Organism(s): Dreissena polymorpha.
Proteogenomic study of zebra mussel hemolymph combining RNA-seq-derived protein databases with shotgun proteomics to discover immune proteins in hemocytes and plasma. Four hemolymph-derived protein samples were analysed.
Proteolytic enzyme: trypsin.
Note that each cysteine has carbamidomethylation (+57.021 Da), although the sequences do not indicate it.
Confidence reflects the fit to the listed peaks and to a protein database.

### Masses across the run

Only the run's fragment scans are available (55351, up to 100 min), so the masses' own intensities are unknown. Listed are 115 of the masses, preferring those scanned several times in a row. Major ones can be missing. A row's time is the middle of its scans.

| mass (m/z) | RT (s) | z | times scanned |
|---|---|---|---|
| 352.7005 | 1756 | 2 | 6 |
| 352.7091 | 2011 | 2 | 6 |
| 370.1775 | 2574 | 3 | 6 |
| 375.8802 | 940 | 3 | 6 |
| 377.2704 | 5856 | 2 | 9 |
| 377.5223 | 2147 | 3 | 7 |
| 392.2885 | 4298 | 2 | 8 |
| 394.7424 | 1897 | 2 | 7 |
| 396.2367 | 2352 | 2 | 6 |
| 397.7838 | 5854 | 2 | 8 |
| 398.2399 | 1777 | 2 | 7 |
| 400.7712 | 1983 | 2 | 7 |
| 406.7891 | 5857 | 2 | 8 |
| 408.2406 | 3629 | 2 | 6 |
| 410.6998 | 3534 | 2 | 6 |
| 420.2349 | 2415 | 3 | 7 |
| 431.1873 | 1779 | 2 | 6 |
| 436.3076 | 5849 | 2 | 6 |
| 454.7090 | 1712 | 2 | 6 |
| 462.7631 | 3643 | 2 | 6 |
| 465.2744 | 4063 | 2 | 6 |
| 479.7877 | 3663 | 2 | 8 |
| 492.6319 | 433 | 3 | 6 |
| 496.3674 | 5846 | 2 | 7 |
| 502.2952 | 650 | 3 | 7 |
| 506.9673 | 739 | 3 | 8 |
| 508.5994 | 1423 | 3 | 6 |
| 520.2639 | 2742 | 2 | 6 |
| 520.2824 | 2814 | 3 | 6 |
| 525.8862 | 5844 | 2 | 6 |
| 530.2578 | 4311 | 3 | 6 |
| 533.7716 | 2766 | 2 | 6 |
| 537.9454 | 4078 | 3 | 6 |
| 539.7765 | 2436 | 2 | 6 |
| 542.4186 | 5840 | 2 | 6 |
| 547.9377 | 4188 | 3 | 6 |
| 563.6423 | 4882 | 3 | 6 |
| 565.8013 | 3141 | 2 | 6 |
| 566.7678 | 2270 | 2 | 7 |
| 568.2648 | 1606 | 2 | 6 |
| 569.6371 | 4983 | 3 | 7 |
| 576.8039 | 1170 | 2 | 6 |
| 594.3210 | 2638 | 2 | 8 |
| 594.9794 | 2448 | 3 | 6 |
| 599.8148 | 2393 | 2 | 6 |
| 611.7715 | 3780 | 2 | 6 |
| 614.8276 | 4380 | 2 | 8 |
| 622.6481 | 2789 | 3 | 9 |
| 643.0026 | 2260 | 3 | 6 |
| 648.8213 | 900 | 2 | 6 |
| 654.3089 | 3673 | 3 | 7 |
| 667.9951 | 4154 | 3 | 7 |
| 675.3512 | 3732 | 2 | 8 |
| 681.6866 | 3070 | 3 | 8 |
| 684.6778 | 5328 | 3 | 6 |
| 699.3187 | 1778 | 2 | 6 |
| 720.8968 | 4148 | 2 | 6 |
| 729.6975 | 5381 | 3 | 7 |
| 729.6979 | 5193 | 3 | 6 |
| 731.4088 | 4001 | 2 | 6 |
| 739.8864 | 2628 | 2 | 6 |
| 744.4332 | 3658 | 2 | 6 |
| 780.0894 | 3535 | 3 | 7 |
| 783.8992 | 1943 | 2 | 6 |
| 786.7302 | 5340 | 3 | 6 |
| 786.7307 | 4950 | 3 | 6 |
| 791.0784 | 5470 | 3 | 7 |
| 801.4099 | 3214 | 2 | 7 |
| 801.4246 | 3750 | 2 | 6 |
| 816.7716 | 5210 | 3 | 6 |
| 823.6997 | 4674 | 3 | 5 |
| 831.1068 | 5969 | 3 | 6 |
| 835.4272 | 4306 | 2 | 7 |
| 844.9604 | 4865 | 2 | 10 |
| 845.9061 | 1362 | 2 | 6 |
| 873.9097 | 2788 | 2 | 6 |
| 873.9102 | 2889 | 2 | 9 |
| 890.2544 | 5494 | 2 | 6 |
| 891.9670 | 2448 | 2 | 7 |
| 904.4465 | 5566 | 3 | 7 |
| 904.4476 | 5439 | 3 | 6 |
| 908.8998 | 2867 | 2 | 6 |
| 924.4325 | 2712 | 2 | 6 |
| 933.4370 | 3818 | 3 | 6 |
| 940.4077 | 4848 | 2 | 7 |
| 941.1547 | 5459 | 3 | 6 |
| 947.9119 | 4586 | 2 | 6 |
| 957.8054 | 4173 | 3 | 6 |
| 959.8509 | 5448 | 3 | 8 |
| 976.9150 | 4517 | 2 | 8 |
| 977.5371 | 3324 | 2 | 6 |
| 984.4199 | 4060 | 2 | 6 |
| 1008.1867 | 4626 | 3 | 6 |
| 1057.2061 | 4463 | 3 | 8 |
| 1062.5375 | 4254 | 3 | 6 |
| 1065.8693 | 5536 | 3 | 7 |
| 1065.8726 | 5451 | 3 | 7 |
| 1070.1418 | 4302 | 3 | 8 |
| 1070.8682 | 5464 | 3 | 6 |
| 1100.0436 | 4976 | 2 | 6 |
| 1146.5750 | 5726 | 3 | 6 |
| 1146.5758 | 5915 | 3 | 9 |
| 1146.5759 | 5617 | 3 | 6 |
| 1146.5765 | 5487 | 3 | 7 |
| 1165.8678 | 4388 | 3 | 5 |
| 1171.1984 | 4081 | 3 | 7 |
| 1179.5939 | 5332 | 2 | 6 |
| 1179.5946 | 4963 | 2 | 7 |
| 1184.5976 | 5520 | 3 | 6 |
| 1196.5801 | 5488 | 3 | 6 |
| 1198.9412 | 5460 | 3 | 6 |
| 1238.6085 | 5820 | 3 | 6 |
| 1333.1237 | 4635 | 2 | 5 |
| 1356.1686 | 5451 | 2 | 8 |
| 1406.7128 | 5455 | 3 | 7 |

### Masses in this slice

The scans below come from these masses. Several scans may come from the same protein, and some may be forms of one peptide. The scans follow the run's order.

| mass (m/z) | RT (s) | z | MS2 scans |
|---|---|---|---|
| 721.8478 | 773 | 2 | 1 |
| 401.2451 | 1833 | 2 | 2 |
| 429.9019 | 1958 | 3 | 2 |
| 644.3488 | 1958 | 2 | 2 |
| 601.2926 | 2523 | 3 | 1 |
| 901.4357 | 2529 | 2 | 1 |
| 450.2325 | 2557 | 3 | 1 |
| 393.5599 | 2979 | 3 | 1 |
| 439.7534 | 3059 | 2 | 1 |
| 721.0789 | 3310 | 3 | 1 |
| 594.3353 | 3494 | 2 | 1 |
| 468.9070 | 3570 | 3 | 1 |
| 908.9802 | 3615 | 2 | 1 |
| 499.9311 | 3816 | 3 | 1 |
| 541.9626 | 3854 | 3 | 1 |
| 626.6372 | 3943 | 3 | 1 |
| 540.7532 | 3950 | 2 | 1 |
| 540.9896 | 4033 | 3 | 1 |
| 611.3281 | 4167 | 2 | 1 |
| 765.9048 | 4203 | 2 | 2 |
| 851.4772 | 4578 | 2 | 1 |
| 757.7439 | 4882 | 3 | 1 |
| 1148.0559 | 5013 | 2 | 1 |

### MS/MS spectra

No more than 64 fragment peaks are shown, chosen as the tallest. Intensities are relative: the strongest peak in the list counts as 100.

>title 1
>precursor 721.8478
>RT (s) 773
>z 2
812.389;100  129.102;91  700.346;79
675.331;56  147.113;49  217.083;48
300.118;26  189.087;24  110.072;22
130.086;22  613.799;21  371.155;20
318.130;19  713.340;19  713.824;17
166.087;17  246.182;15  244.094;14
Top hit: none found

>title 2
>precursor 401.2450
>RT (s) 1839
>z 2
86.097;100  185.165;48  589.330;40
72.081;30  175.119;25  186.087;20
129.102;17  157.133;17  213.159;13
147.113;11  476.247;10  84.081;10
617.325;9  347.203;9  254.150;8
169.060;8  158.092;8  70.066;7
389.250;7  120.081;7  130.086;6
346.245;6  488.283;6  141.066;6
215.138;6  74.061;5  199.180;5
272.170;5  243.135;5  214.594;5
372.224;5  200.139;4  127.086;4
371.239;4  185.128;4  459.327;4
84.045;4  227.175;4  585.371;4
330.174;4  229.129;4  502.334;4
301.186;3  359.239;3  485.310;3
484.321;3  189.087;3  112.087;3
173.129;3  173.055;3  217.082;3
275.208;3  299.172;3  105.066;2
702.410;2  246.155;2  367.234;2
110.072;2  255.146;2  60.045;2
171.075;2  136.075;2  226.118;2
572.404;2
Top hit: VILETAR
Chance of being right: 95%
Matched peaks: 86.10 is imm. L/I; 185.17 is a2; 589.33 is y5; 72.08 is imm. V; 175.12 is y1; 213.16 is b2; 476.25 is y4; 347.20 is y3; 158.09 is y1-NH3; 215.14 is int(LE-CO); 74.06 is imm. T; 199.18 is int(IL-CO); 243.14 is int(LE); 84.05 is imm. E-H2O; 227.18 is int(IL); 330.17 is y3-NH3; 229.13 is y2-NH3; 112.09 is imm. R-NH3; 702.41 is y6; 246.16 is y2

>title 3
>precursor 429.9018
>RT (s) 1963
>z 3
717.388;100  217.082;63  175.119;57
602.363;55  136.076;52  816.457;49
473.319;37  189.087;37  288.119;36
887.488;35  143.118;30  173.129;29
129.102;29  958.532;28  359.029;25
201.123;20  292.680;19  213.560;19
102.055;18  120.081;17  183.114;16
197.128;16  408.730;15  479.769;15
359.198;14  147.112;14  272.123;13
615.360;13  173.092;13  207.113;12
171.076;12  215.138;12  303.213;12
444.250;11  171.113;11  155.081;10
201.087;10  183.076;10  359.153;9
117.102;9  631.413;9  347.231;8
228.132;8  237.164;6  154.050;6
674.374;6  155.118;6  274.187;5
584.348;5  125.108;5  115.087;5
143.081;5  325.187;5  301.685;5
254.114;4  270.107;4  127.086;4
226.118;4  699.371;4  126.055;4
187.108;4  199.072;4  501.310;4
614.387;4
Top hit: LSEAAVDEGLKR
Chance of being right: 99%
Matched peaks: 717.39 is y6; 217.08 is int(SE); 175.12 is y1; 602.36 is y5; 816.46 is y7; 473.32 is y4; 189.09 is int(SE-CO); 288.12 is int(SEA); 887.49 is y8; 143.12 is int(AV-CO); 173.13 is a2; 958.53 is y9; 201.12 is b2; 292.68 is y5-H2O++; 102.06 is imm. E; 183.11 is b2-H2O; 408.73 is y7++; 479.77 is y9++; 359.20 is y6++; 272.12 is int(EAA); 173.09 is int(EA-CO); 303.21 is y2; 444.25 is y8++; 171.11 is int(AV); 201.09 is int(EA); 183.08 is int(EA-H2O); 359.15 is int(SEAA); 237.16 is y4++; 584.35 is y5-H2O; 115.09 is int(AA-CO); 143.08 is int(AA); 301.69 is y5++; 254.11 is int(EAA-H2O); 270.11 is int(SEA-H2O); 699.37 is y6-H2O; 199.07 is int(SE-H2O)

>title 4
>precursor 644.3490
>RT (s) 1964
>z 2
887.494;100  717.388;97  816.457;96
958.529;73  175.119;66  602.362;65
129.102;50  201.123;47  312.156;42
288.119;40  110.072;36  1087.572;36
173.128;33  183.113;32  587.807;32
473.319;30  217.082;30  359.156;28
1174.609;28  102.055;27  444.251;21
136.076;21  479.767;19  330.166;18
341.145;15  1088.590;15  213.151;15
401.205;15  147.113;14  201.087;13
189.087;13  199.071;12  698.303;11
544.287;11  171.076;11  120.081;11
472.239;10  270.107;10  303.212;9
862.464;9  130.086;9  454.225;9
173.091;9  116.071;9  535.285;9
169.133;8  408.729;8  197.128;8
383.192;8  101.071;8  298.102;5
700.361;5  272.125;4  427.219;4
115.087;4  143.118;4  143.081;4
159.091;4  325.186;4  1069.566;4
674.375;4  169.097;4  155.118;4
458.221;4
Same neutral mass as scan 3, at another charge and at about the same time. The peaks in common include that scan's y5, y6, y7, y7++, y8, y8++, y9 and y9++.
Top hit: LSEAAVDEGLKR
Chance of being right: 99%
Matched peaks: 887.49 is y8; 717.39 is y6; 816.46 is y7; 958.53 is y9; 175.12 is y1; 602.36 is y5; 201.12 is b2; 312.16 is b3-H2O; 288.12 is int(SEA); 1087.57 is y10; 173.13 is a2; 183.11 is b2-H2O; 587.81 is y11++; 473.32 is y4; 217.08 is int(SE); 359.16 is int(SEAA); 1174.61 is y11; 102.06 is imm. E; 444.25 is y8++; 479.77 is y9++; 330.17 is b3; 401.21 is b4; 201.09 is int(EA); 189.09 is int(SE-CO); 199.07 is int(SE-H2O); 544.29 is y10++; 472.24 is b5; 270.11 is int(SEA-H2O); 303.21 is y2; 454.23 is b5-H2O; 173.09 is int(EA-CO); 535.29 is y10-H2O++; 408.73 is y7++; 383.19 is b4-H2O; 700.36 is y6-NH3; 272.13 is int(EAA); 115.09 is int(AA-CO); 143.08 is int(AA); 1069.57 is y10-H2O

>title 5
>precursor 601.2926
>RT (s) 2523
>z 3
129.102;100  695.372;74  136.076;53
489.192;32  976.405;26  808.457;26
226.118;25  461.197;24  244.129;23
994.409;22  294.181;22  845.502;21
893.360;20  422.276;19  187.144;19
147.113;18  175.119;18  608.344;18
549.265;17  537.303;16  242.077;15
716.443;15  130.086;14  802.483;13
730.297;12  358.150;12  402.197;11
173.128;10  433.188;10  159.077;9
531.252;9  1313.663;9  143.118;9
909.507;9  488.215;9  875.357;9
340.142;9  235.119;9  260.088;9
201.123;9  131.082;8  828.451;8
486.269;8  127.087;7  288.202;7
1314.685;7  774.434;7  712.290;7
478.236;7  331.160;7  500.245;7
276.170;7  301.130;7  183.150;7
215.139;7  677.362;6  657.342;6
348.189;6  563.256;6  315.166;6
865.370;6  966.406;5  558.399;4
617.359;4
Top hit: MGYHPGSYTLSADKFK
Chance of being right: 99%
Matched peaks: 129.10 is y1-H2O; 695.37 is y6; 136.08 is imm. Y; 489.19 is b4; 976.41 is b9-H2O; 808.46 is y7; 461.20 is a4; 244.13 is int(DK); 994.41 is b9; 294.18 is y2; 893.36 is b8; 422.28 is y3; 187.14 is int(TL-CO); 147.11 is y1; 608.34 is y5; 537.30 is y4; 130.09 is y1-NH3; 730.30 is b7; 358.15 is int(GYH); 402.20 is int(SADK); 173.13 is int(LS-CO); 159.08 is int(SA); 1313.66 is y12; 909.51 is y8; 875.36 is b8-H2O; 235.12 is int(HP); 201.12 is int(LS); 131.08 is int(SA-CO); 712.29 is b7-H2O; 276.17 is y2-H2O; 301.13 is int(YH); 215.14 is int(TL); 677.36 is y6-H2O; 657.34 is y12++; 348.19 is y6++; 315.17 is int(ADK); 865.37 is a8

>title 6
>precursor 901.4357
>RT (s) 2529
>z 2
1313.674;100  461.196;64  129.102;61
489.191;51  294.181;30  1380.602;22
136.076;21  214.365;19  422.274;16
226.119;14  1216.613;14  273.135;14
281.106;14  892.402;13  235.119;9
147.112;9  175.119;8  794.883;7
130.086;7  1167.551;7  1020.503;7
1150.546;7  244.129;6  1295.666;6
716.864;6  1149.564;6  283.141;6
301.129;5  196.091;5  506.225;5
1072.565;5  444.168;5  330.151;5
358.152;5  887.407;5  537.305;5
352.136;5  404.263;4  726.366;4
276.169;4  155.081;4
Same neutral mass as scan 5, in a different charge state and at about the same time. Recurring here: that scan's b4, y1, y2, y3, y4 and y12.
Top hit: MGYHPGSYTLSADKFK
Chance of being right: 99%
Matched peaks: 1313.67 is y12; 461.20 is a4; 129.10 is y1-H2O; 489.19 is b4; 294.18 is y2; 1380.60 is b13; 136.08 is imm. Y; 422.27 is y3; 1216.61 is y11; 273.14 is int(YH-CO); 235.12 is int(HP); 147.11 is y1; 130.09 is y1-NH3; 244.13 is int(DK); 1295.67 is y12-H2O; 716.86 is y13-H2O++; 301.13 is int(YH); 506.23 is int(PGSYT); 1072.57 is y9; 358.15 is int(GYH); 537.31 is y4; 352.14 is b3; 404.26 is y3-H2O; 276.17 is y2-H2O; 155.08 is int(PG)

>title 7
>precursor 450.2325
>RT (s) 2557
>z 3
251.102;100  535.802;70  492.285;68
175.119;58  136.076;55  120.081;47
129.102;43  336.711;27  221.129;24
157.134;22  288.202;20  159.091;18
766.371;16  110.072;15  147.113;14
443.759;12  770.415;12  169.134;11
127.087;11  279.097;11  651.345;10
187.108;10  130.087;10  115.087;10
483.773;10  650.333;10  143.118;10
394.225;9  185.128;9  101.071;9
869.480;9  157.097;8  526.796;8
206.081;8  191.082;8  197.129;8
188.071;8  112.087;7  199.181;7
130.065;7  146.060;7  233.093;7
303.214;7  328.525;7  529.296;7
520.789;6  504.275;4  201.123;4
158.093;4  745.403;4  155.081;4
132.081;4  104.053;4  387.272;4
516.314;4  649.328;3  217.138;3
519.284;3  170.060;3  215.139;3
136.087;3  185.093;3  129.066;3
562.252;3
Top hit: DYSPVDREVLR
Chance of being right: 99%
Matched peaks: 251.10 is a2; 535.80 is y9++; 492.29 is y8++; 175.12 is y1; 136.08 is imm. Y; 336.71 is y5++; 288.20 is y2; 443.76 is y7++; 770.42 is y6-NH3; 169.13 is int(PV-CO); 279.10 is b2; 483.77 is y8-NH3++; 394.23 is y6++; 869.48 is y7-NH3; 157.10 is int(SP-CO); 526.80 is y9-H2O++; 197.13 is int(PV); 112.09 is imm. R-NH3; 328.53 is y8+++; 158.09 is y1-NH3; 387.27 is y3; 516.31 is y4; 185.09 is int(SP); 562.25 is b5

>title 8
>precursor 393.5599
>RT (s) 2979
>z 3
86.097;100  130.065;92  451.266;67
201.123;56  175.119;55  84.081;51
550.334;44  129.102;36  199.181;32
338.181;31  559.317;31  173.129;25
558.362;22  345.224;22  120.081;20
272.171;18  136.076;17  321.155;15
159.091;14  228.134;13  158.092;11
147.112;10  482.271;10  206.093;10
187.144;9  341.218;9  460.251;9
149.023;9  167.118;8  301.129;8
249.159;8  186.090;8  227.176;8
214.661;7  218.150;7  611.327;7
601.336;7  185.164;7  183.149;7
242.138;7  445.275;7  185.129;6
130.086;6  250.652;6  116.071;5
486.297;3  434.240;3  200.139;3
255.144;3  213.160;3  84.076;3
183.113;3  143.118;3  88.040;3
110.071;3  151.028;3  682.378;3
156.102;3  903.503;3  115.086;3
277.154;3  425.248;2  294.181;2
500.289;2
Top hit: KVNWTVLYR
Chance of being right: 99%
Matched peaks: 86.10 is imm. L/I; 451.27 is y3; 175.12 is y1; 84.08 is imm. K-NH3; 550.33 is y4; 338.18 is y2; 136.08 is imm. Y; 321.16 is y2-NH3; 159.09 is imm. W; 158.09 is y1-NH3; 611.33 is b5-H2O; 434.24 is y3-NH3; 500.29 is int(WTVL)

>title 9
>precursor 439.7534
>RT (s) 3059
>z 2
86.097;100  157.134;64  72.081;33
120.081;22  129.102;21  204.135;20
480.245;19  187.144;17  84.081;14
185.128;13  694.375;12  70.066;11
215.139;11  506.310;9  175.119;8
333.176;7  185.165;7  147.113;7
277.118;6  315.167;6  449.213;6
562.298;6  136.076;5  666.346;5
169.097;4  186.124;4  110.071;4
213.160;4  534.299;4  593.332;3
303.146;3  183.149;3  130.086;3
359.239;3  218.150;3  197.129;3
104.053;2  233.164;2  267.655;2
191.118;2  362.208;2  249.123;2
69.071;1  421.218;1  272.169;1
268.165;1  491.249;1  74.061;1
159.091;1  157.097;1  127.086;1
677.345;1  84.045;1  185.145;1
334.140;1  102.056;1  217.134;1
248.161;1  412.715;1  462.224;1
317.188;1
Top hit: AITIFEGK
Chance of being right: 99%
Matched peaks: 86.10 is imm. L/I; 157.13 is a2; 120.08 is imm. F; 129.10 is y1-H2O; 204.14 is y2; 480.25 is y4; 187.14 is int(IT-CO); 84.08 is imm. K-NH3; 185.13 is b2; 694.38 is y6; 215.14 is int(IT); 333.18 is y3; 147.11 is y1; 277.12 is int(FE); 315.17 is y3-H2O; 186.12 is y2-H2O; 593.33 is y5; 130.09 is y1-NH3; 197.13 is int(IT-H2O); 362.21 is int(TIF); 249.12 is int(FE-CO); 268.17 is b3-H2O; 491.25 is int(TIFE); 74.06 is imm. T; 677.35 is y6-NH3; 84.05 is imm. E-H2O; 334.14 is int(FEG); 102.06 is imm. E

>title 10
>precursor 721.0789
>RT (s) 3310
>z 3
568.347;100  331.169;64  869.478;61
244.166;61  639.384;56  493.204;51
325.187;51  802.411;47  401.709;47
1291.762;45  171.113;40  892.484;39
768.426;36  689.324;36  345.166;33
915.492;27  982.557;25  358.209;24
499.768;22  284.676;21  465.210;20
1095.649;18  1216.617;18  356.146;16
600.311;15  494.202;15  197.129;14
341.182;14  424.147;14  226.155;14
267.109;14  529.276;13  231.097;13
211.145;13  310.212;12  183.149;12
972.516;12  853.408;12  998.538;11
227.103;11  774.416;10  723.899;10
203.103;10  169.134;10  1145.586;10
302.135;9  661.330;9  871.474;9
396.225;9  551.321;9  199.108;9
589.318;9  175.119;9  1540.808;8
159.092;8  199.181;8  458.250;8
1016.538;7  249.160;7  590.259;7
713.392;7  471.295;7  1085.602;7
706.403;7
Top hit: no peptide assigned

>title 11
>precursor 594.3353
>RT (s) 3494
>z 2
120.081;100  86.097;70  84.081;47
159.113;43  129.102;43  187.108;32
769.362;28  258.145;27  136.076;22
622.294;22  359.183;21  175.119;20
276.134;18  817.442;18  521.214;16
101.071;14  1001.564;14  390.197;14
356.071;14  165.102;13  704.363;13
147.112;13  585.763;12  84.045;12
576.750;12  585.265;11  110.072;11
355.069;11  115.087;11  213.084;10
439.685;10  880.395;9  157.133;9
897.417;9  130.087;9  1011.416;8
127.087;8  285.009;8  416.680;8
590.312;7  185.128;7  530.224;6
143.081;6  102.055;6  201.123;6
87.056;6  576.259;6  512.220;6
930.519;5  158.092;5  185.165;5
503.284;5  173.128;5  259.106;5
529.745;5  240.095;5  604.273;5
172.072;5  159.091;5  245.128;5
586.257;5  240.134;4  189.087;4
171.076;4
Top hit: SVALLNSLGGEK
Chance of being right: 99%
Matched peaks: 86.10 is imm. L/I; 84.08 is imm. K-NH3; 159.11 is a2; 129.10 is y1-H2O; 187.11 is b2; 258.15 is b3; 817.44 is y8; 1001.56 is y10; 390.20 is y4; 704.36 is y7; 147.11 is y1; 84.05 is imm. E-H2O; 130.09 is y1-NH3; 590.31 is y6; 102.06 is imm. E; 87.06 is imm. N; 930.52 is y9; 503.28 is y5; 240.13 is b3-H2O

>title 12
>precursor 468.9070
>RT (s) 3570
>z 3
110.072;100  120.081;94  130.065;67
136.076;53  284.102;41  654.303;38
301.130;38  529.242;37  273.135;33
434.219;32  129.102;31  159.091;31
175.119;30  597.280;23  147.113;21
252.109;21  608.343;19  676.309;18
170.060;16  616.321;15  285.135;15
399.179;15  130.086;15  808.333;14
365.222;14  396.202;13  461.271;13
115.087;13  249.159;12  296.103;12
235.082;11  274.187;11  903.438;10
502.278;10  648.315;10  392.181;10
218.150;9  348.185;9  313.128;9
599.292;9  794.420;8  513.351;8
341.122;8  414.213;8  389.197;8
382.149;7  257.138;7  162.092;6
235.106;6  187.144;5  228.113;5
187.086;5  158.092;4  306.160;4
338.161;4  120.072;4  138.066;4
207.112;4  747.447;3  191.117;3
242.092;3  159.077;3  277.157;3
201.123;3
Top hit: HYLDFINHFAK
Chance of being right: 99%
Matched peaks: 110.07 is imm. H; 120.08 is imm. F; 136.08 is imm. Y; 301.13 is b2; 529.24 is b4; 273.14 is a2; 129.10 is y1-H2O; 147.11 is y1; 252.11 is int(NH); 676.31 is b5; 616.32 is y5; 285.14 is int(HF); 399.18 is int(NHF); 130.09 is y1-NH3; 365.22 is y3; 396.20 is b3-H2O; 249.16 is int(YL-CO); 903.44 is b7; 502.28 is y4; 648.32 is a5; 392.18 is int(YLD); 218.15 is y2; 599.29 is y5-NH3; 414.21 is b3; 257.14 is int(HF-CO); 277.16 is int(YL); 201.12 is y2-NH3

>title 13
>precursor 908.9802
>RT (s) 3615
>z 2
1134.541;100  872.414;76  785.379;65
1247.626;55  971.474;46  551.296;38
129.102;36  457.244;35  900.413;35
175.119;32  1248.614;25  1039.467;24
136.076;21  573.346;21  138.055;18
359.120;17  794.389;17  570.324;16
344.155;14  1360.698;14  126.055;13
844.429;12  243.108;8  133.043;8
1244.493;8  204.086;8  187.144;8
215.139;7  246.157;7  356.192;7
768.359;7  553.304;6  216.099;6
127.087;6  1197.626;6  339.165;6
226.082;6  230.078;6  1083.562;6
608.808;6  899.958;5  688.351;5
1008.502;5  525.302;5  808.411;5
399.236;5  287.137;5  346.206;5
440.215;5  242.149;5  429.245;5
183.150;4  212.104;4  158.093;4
Top hit: ITNQLIYVSPPSEEAR
Chance of being right: 99%
Matched peaks: 1134.54 is y10; 872.41 is y8; 785.38 is y7; 1247.63 is y11; 971.47 is y9; 457.24 is b4; 175.12 is y1; 136.08 is imm. Y; 570.32 is b5; 344.16 is int(TNQ); 1360.70 is y12; 243.11 is int(NQ); 187.14 is a2; 215.14 is b2; 246.16 is y2; 356.19 is int(NQL); 216.10 is int(TN); 440.22 is b4-NH3; 242.15 is int(QL); 429.25 is a4; 158.09 is y1-NH3

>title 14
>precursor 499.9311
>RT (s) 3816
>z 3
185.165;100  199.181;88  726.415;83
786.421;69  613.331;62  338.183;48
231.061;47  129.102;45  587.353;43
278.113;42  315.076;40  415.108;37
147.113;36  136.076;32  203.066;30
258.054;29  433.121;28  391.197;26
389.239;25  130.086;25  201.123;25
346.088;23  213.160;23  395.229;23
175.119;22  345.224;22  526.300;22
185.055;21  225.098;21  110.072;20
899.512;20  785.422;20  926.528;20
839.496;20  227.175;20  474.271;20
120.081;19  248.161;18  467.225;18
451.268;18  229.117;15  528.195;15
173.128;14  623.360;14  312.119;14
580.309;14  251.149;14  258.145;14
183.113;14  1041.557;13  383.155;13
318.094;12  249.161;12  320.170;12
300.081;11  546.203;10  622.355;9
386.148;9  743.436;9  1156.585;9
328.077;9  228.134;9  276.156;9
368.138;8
Top hit: ILDDDSIISHLEK
Chance of being right: 99%
Matched peaks: 199.18 is a2; 726.42 is y6; 613.33 is y5; 338.18 is int(ISH); 129.10 is y1-H2O; 147.11 is y1; 433.12 is int(DDDS); 389.24 is y3; 130.09 is y1-NH3; 346.09 is int(DDD); 526.30 is y4; 110.07 is imm. H; 926.53 is y8; 839.50 is y7; 227.18 is b2; 467.23 is int(SHLE); 451.27 is int(IISH); 258.15 is y2-H2O; 1041.56 is y9; 318.09 is int(DDS); 320.17 is int(ISH-H2O); 300.08 is int(DDS-H2O); 1156.59 is y10; 276.16 is y2

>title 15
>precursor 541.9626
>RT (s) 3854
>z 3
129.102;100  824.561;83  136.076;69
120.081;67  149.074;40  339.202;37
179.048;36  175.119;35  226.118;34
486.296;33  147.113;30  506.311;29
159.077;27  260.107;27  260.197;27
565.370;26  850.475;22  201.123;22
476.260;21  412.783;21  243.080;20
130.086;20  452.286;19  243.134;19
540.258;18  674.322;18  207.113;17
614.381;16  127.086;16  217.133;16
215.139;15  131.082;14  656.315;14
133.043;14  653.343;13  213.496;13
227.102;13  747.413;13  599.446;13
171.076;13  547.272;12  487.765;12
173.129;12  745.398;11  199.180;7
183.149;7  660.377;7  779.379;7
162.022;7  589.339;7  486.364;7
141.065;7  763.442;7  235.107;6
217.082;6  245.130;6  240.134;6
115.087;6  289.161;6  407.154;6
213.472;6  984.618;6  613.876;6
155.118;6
Top hit: ARDFPSVSGSIIFAR with an M+1 precursor
Chance of being right: 75%
Matched peaks: 120.08 is imm. F; 175.12 is y1; 506.31 is y4; 850.48 is y8; 674.32 is b6; 656.32 is b6-H2O; 763.44 is y7

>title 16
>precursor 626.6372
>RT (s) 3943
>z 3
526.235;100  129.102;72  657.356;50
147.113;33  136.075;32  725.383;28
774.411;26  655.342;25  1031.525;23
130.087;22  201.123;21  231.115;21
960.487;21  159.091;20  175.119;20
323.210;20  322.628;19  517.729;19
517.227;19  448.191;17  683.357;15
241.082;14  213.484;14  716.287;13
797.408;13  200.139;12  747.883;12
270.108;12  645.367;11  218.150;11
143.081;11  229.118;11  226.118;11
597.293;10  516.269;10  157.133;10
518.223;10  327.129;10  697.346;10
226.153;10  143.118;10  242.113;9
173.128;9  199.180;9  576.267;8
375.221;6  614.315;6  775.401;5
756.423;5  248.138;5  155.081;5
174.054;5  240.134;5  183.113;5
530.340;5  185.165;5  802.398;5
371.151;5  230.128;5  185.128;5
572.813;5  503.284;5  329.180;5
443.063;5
Top hit: QFEEEALAWEDKLNR
Chance of being right: 98%
Matched peaks: 774.41 is y6; 1031.53 is y8; 960.49 is y7; 159.09 is imm. W; 175.12 is y1; 716.29 is b6-H2O; 645.37 is y5; 516.27 is y8++; 248.14 is a2; 530.34 is y4; 572.81 is y9++

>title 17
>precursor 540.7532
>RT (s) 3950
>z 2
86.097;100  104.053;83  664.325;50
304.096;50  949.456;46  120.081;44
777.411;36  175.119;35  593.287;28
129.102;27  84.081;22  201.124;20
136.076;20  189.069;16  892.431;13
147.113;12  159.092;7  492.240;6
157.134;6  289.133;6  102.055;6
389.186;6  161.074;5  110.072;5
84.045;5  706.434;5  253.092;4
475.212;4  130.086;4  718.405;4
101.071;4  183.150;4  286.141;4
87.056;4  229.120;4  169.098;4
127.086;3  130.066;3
Top hit: MGDLATWMR
Chance of being right: 99%
Matched peaks: 86.10 is imm. L/I; 104.05 is imm. M; 664.33 is y5; 304.10 is b3; 949.46 is y8; 777.41 is y6; 175.12 is y1; 593.29 is y4; 201.12 is int(DL-CO); 189.07 is b2; 892.43 is y7; 159.09 is imm. W; 492.24 is y3; 289.13 is y2-NH3; 161.07 is a2; 475.21 is y3-NH3; 286.14 is int(GDL); 229.12 is int(DL)

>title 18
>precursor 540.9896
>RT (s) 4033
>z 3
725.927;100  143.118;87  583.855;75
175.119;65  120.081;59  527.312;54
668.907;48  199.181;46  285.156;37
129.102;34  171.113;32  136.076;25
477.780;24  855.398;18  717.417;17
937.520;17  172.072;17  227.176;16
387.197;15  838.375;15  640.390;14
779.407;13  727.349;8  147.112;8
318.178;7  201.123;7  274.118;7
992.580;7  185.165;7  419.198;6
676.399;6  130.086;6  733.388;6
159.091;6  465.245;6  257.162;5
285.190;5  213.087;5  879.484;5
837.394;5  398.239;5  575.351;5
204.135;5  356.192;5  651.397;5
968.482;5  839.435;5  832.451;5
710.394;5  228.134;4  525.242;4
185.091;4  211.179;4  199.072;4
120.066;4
Top hit: AVNGLLVVQALRPDR
Chance of being right: 99%
Matched peaks: 725.93 is y13++; 143.12 is a2; 583.86 is y10++; 175.12 is y1; 527.31 is y9++; 668.91 is y12++; 285.16 is b3; 171.11 is b2; 477.78 is y8++; 717.42 is y13-NH3++; 937.52 is y8-NH3; 172.07 is int(NG); 387.20 is y3; 640.39 is y11++; 257.16 is a3; 213.09 is int(PD); 398.24 is int(NGLL); 710.39 is y6-NH3; 228.13 is int(VQ); 185.09 is int(PD-CO)
Looks chimeric with: LLQDFFNGK/2 at m/z 541.29, with 147.11 is y1; 204.14 is y2; 227.18 is b2; 318.18 is y3; 465.25 is y4; 855.40 is y7; 968.48 is y8

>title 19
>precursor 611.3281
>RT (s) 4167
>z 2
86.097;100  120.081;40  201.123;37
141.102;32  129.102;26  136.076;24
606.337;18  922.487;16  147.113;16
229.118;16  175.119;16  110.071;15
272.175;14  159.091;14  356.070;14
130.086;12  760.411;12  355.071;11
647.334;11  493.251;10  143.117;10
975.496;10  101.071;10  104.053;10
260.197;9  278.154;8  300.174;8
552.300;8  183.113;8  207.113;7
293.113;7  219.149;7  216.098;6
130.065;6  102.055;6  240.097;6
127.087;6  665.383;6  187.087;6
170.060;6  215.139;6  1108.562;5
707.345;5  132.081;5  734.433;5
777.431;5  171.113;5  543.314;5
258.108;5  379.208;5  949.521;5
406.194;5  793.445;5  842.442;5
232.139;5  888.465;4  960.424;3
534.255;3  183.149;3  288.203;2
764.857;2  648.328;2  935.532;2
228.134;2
Top hit: IWEQIYELK
Chance of being right: 99%
Matched peaks: 86.10 is imm. L/I; 129.10 is y1-H2O; 136.08 is imm. Y; 922.49 is y7; 147.11 is y1; 272.18 is a2; 159.09 is imm. W; 130.09 is y1-NH3; 101.07 is imm. Q; 260.20 is y2; 300.17 is b2; 552.30 is y4; 102.06 is imm. E; 665.38 is y5; 1108.56 is y8; 406.19 is int(IYE); 793.45 is y6; 534.26 is int(EQIY)

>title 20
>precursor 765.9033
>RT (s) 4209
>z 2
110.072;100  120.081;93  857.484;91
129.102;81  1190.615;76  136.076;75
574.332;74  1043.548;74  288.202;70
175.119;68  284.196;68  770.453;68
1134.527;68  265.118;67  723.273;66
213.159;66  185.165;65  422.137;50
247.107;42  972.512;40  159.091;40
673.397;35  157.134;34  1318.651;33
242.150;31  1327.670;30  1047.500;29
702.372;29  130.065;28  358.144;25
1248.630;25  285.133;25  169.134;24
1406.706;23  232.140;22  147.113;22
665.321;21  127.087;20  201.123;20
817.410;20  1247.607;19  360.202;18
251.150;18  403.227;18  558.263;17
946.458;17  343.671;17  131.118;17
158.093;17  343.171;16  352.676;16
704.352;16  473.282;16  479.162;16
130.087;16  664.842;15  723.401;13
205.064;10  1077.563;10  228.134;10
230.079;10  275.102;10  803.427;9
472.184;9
Top hit: IVALSTEDIADDIR
Chance of being right: 99%
Matched peaks: 288.20 is y2; 175.12 is y1; 284.20 is b3; 1134.53 is y10; 213.16 is b2; 185.17 is a2; 1318.65 is y12; 1047.50 is y9; 702.37 is y6; 817.41 is y7; 1247.61 is y11; 403.23 is y3; 946.46 is y8; 158.09 is y1-NH3
Looks chimeric with: EYM[+15.9949]GGWNLHFADSPVTINAR/3 at m/z 765.36, with 473.28 is y4; 574.33 is y5; 673.40 is y6; 770.45 is y7; 857.48 is y8; 972.51 is y9; 1043.55 is y10; 1190.62 is y11; 1327.67 is y12

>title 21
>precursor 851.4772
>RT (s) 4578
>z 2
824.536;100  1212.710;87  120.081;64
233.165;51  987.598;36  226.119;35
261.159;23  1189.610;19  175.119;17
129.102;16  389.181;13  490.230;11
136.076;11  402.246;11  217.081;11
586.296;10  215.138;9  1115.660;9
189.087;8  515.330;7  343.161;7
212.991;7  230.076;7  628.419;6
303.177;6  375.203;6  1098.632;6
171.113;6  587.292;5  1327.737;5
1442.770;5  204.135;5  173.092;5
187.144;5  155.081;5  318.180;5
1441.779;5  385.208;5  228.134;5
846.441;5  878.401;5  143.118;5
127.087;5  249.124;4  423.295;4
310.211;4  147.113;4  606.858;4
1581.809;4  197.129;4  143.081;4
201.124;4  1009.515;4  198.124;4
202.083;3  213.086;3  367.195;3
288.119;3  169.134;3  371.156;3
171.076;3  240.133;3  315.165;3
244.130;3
Top hit: FLNDPQYPVLLVQR
Chance of being right: 90%
Matched peaks: 824.54 is y7; 1212.71 is y10; 120.08 is imm. F; 233.17 is a2; 987.60 is y8; 226.12 is int(PQ); 261.16 is b2; 175.12 is y1; 389.18 is int(PQY); 490.23 is b4; 136.08 is imm. Y; 402.25 is y3; 1115.66 is y9; 515.33 is y4; 343.16 is int(LND); 230.08 is int(ND); 628.42 is y5; 303.18 is y2; 375.20 is b3; 1098.63 is y9-NH3; 1327.74 is y11; 1441.78 is y12; 228.13 is int(LN); 878.40 is b7; 423.30 is int(PVLL); 310.21 is int(PVL); 606.86 is y10++; 197.13 is int(PV); 198.12 is int(PQ-CO); 202.08 is int(ND-CO); 213.09 is int(DP); 169.13 is int(PV-CO)

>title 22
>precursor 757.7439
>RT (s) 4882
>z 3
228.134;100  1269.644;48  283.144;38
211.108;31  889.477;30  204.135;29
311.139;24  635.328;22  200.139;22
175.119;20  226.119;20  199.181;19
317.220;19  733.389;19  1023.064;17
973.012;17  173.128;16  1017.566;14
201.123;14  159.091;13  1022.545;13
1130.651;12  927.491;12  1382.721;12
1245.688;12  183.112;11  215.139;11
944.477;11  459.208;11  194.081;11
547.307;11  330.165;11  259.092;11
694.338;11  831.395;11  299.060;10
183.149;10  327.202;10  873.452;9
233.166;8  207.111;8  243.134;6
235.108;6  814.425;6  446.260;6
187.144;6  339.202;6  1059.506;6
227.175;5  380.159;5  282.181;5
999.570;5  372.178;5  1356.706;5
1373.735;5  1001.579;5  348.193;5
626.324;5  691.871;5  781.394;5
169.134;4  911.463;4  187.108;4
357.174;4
Top hit: VQVSLEELQDLKGVWTELGK
Chance of being right: 99%
Matched peaks: 228.13 is b2; 211.11 is b2-NH3; 889.48 is y8; 204.14 is y2; 200.14 is a2; 317.22 is y3; 733.39 is y6; 973.01 is y17++; 173.13 is int(SL-CO); 1017.57 is y9; 201.12 is int(SL); 159.09 is imm. W; 1022.55 is y18++; 1130.65 is y10; 1245.69 is y11; 183.11 is int(SL-H2O); 215.14 is int(LE-CO); 459.21 is int(SLEE); 547.31 is y5; 330.17 is int(SLE); 259.09 is int(EE); 327.20 is b3; 243.13 is int(LE); 446.26 is y4; 999.57 is y9-H2O; 372.18 is int(LEE); 1356.71 is y12-NH3; 1373.74 is y12; 691.87 is b12++; 187.11 is y2-NH3; 357.17 is int(LQD)

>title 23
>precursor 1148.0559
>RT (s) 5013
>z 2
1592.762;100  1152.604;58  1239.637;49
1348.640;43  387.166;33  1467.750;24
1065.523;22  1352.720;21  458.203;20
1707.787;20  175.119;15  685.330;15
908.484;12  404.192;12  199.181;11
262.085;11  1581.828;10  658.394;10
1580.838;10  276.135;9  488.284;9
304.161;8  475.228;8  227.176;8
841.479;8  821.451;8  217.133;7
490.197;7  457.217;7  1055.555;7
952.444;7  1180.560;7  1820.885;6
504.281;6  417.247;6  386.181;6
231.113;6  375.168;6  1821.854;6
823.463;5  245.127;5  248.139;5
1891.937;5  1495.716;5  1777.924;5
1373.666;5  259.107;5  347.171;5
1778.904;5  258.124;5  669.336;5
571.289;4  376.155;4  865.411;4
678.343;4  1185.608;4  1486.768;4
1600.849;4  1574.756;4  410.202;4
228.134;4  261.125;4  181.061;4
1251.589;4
Top hit: QFQALDPFPADLSTMESLER
Chance of being right: 99%
Matched peaks: 1592.76 is y14; 1348.64 is y12; 387.17 is b3-NH3; 1065.52 is y9; 458.20 is b4-NH3; 1707.79 is y15; 175.12 is y1; 685.33 is b6-H2O; 404.19 is b3; 276.14 is b2; 304.16 is y2; 475.23 is b4; 217.13 is int(PF-CO); 457.22 is b4-H2O; 952.44 is y8; 1180.56 is y10; 1820.89 is y16; 504.28 is y4; 417.25 is y3; 386.18 is b3-H2O; 245.13 is int(PF); 248.14 is a2; 1891.94 is y17; 1495.72 is y13; 259.11 is b2-NH3; 347.17 is int(FQA); 258.12 is b2-H2O; 571.29 is b5-NH3; 865.41 is y7; 1574.76 is y14-H2O; 1251.59 is y11
Looks chimeric with: LINTGDKVGASESTLLNM[+15.9949]LDISPFSYGLAIER/3 at m/z 1147.60, with 227.18 is b2; 488.28 is y4; 821.45 is y7; 841.48 is b8; 908.48 is y8; 1055.56 is y9; 1152.60 is y10; 1185.61 is b12; 1239.64 is y11; 1352.72 is y12; 1467.75 is y13; 1486.77 is b15; 1580.84 is y14

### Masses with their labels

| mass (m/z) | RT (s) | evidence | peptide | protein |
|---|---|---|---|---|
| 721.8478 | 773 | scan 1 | unassigned | - |
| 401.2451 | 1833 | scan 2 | VILETAR | Uncharacterized protein (A0A9D4BI99) |
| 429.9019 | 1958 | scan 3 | LSEAAVDEGLKR | Uncharacterized protein (A0A9D4BI99) |
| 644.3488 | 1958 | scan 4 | LSEAAVDEGLKR | Uncharacterized protein (A0A9D4BI99) |
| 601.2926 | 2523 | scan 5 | MGYHPGSYTLSADKFK | Uncharacterized protein (A0A9D4BI99) |
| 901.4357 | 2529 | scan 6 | MGYHPGSYTLSADKFK | Uncharacterized protein (A0A9D4BI99) |
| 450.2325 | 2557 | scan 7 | DYSPVDREVLR | Dynein heavy chain, cytoplasmic (A0A9D4R1R3) |
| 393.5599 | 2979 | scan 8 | KVNWTVLYR | Large ribosomal subunit protein eL24 (A0A9D4CQJ4) |
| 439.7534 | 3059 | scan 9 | AITIFEGK | Dynein heavy chain, cytoplasmic (A0A9D4R1R3) |
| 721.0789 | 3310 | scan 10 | unassigned | - |
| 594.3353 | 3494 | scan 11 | SVALLNSLGGEK | Dynein heavy chain, cytoplasmic (A0A9D4R1R3) |
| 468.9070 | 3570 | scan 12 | HYLDFINHFAK | Dynein heavy chain, cytoplasmic (A0A9D4R1R3) |
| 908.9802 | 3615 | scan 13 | ITNQLIYVSPPSEEAR | Dynein heavy chain, cytoplasmic (A0A9D4R1R3) |
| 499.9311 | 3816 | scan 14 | ILDDDSIISHLEK | Dynein heavy chain, cytoplasmic (A0A9D4R1R3) |
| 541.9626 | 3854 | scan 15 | ARDFPSVSGSIIFAR with an M+1 precursor (uncertain) | Dynein heavy chain, cytoplasmic (A0A9D4R1R3), if the peptide is right |
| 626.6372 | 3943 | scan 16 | QFEEEALAWEDKLNR | Dynein heavy chain, cytoplasmic (A0A9D4R1R3) |
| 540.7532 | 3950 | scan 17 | MGDLATWMR | Dynein heavy chain, cytoplasmic (A0A9D4R1R3) |
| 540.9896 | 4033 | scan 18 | AVNGLLVVQALRPDR | Dynein heavy chain, cytoplasmic (A0A9D4R1R3) |
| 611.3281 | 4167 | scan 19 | IWEQIYELK | Dynein heavy chain, cytoplasmic (A0A9D4R1R3) |
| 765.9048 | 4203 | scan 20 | IVALSTEDIADDIR | Dynein heavy chain, cytoplasmic (A0A9D4R1R3) |
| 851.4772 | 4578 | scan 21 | FLNDPQYPVLLVQR | Dynein heavy chain, cytoplasmic (A0A9D4R1R3) |
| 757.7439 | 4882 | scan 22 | VQVSLEELQDLKGVWTELGK | Dynein heavy chain, cytoplasmic (A0A9D4R1R3) |
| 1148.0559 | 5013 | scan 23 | QFQALDPFPADLSTMESLER | Uncharacterized protein (A0A9D4BI99) |

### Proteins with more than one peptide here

- Scans 2, 3, 4, 5, 6 and 23: 4 peptides of Uncharacterized protein (DPMN_084086, A0A9D4BI99). These scans cover residues 70-85, 132-151, 197-208 and 218-224 of its 233 residues.
- Scans 7, 9, 11, 12, 13, 14, 16, 17, 18, 19, 20, 21 and 22: 13 peptides of Dynein heavy chain, cytoplasmic (DPMN_093307, A0A9D4R1R3). These scans cover residues 62-75, 965-980, 1072-1080, 1278-1285, 1318-1346, 1514-1528, 3040-3050, 3335-3345, 3566-3579, 3690-3701, 3975-3987 and 4206-4220 of its 4291 residues. Scan 15 may belong here too.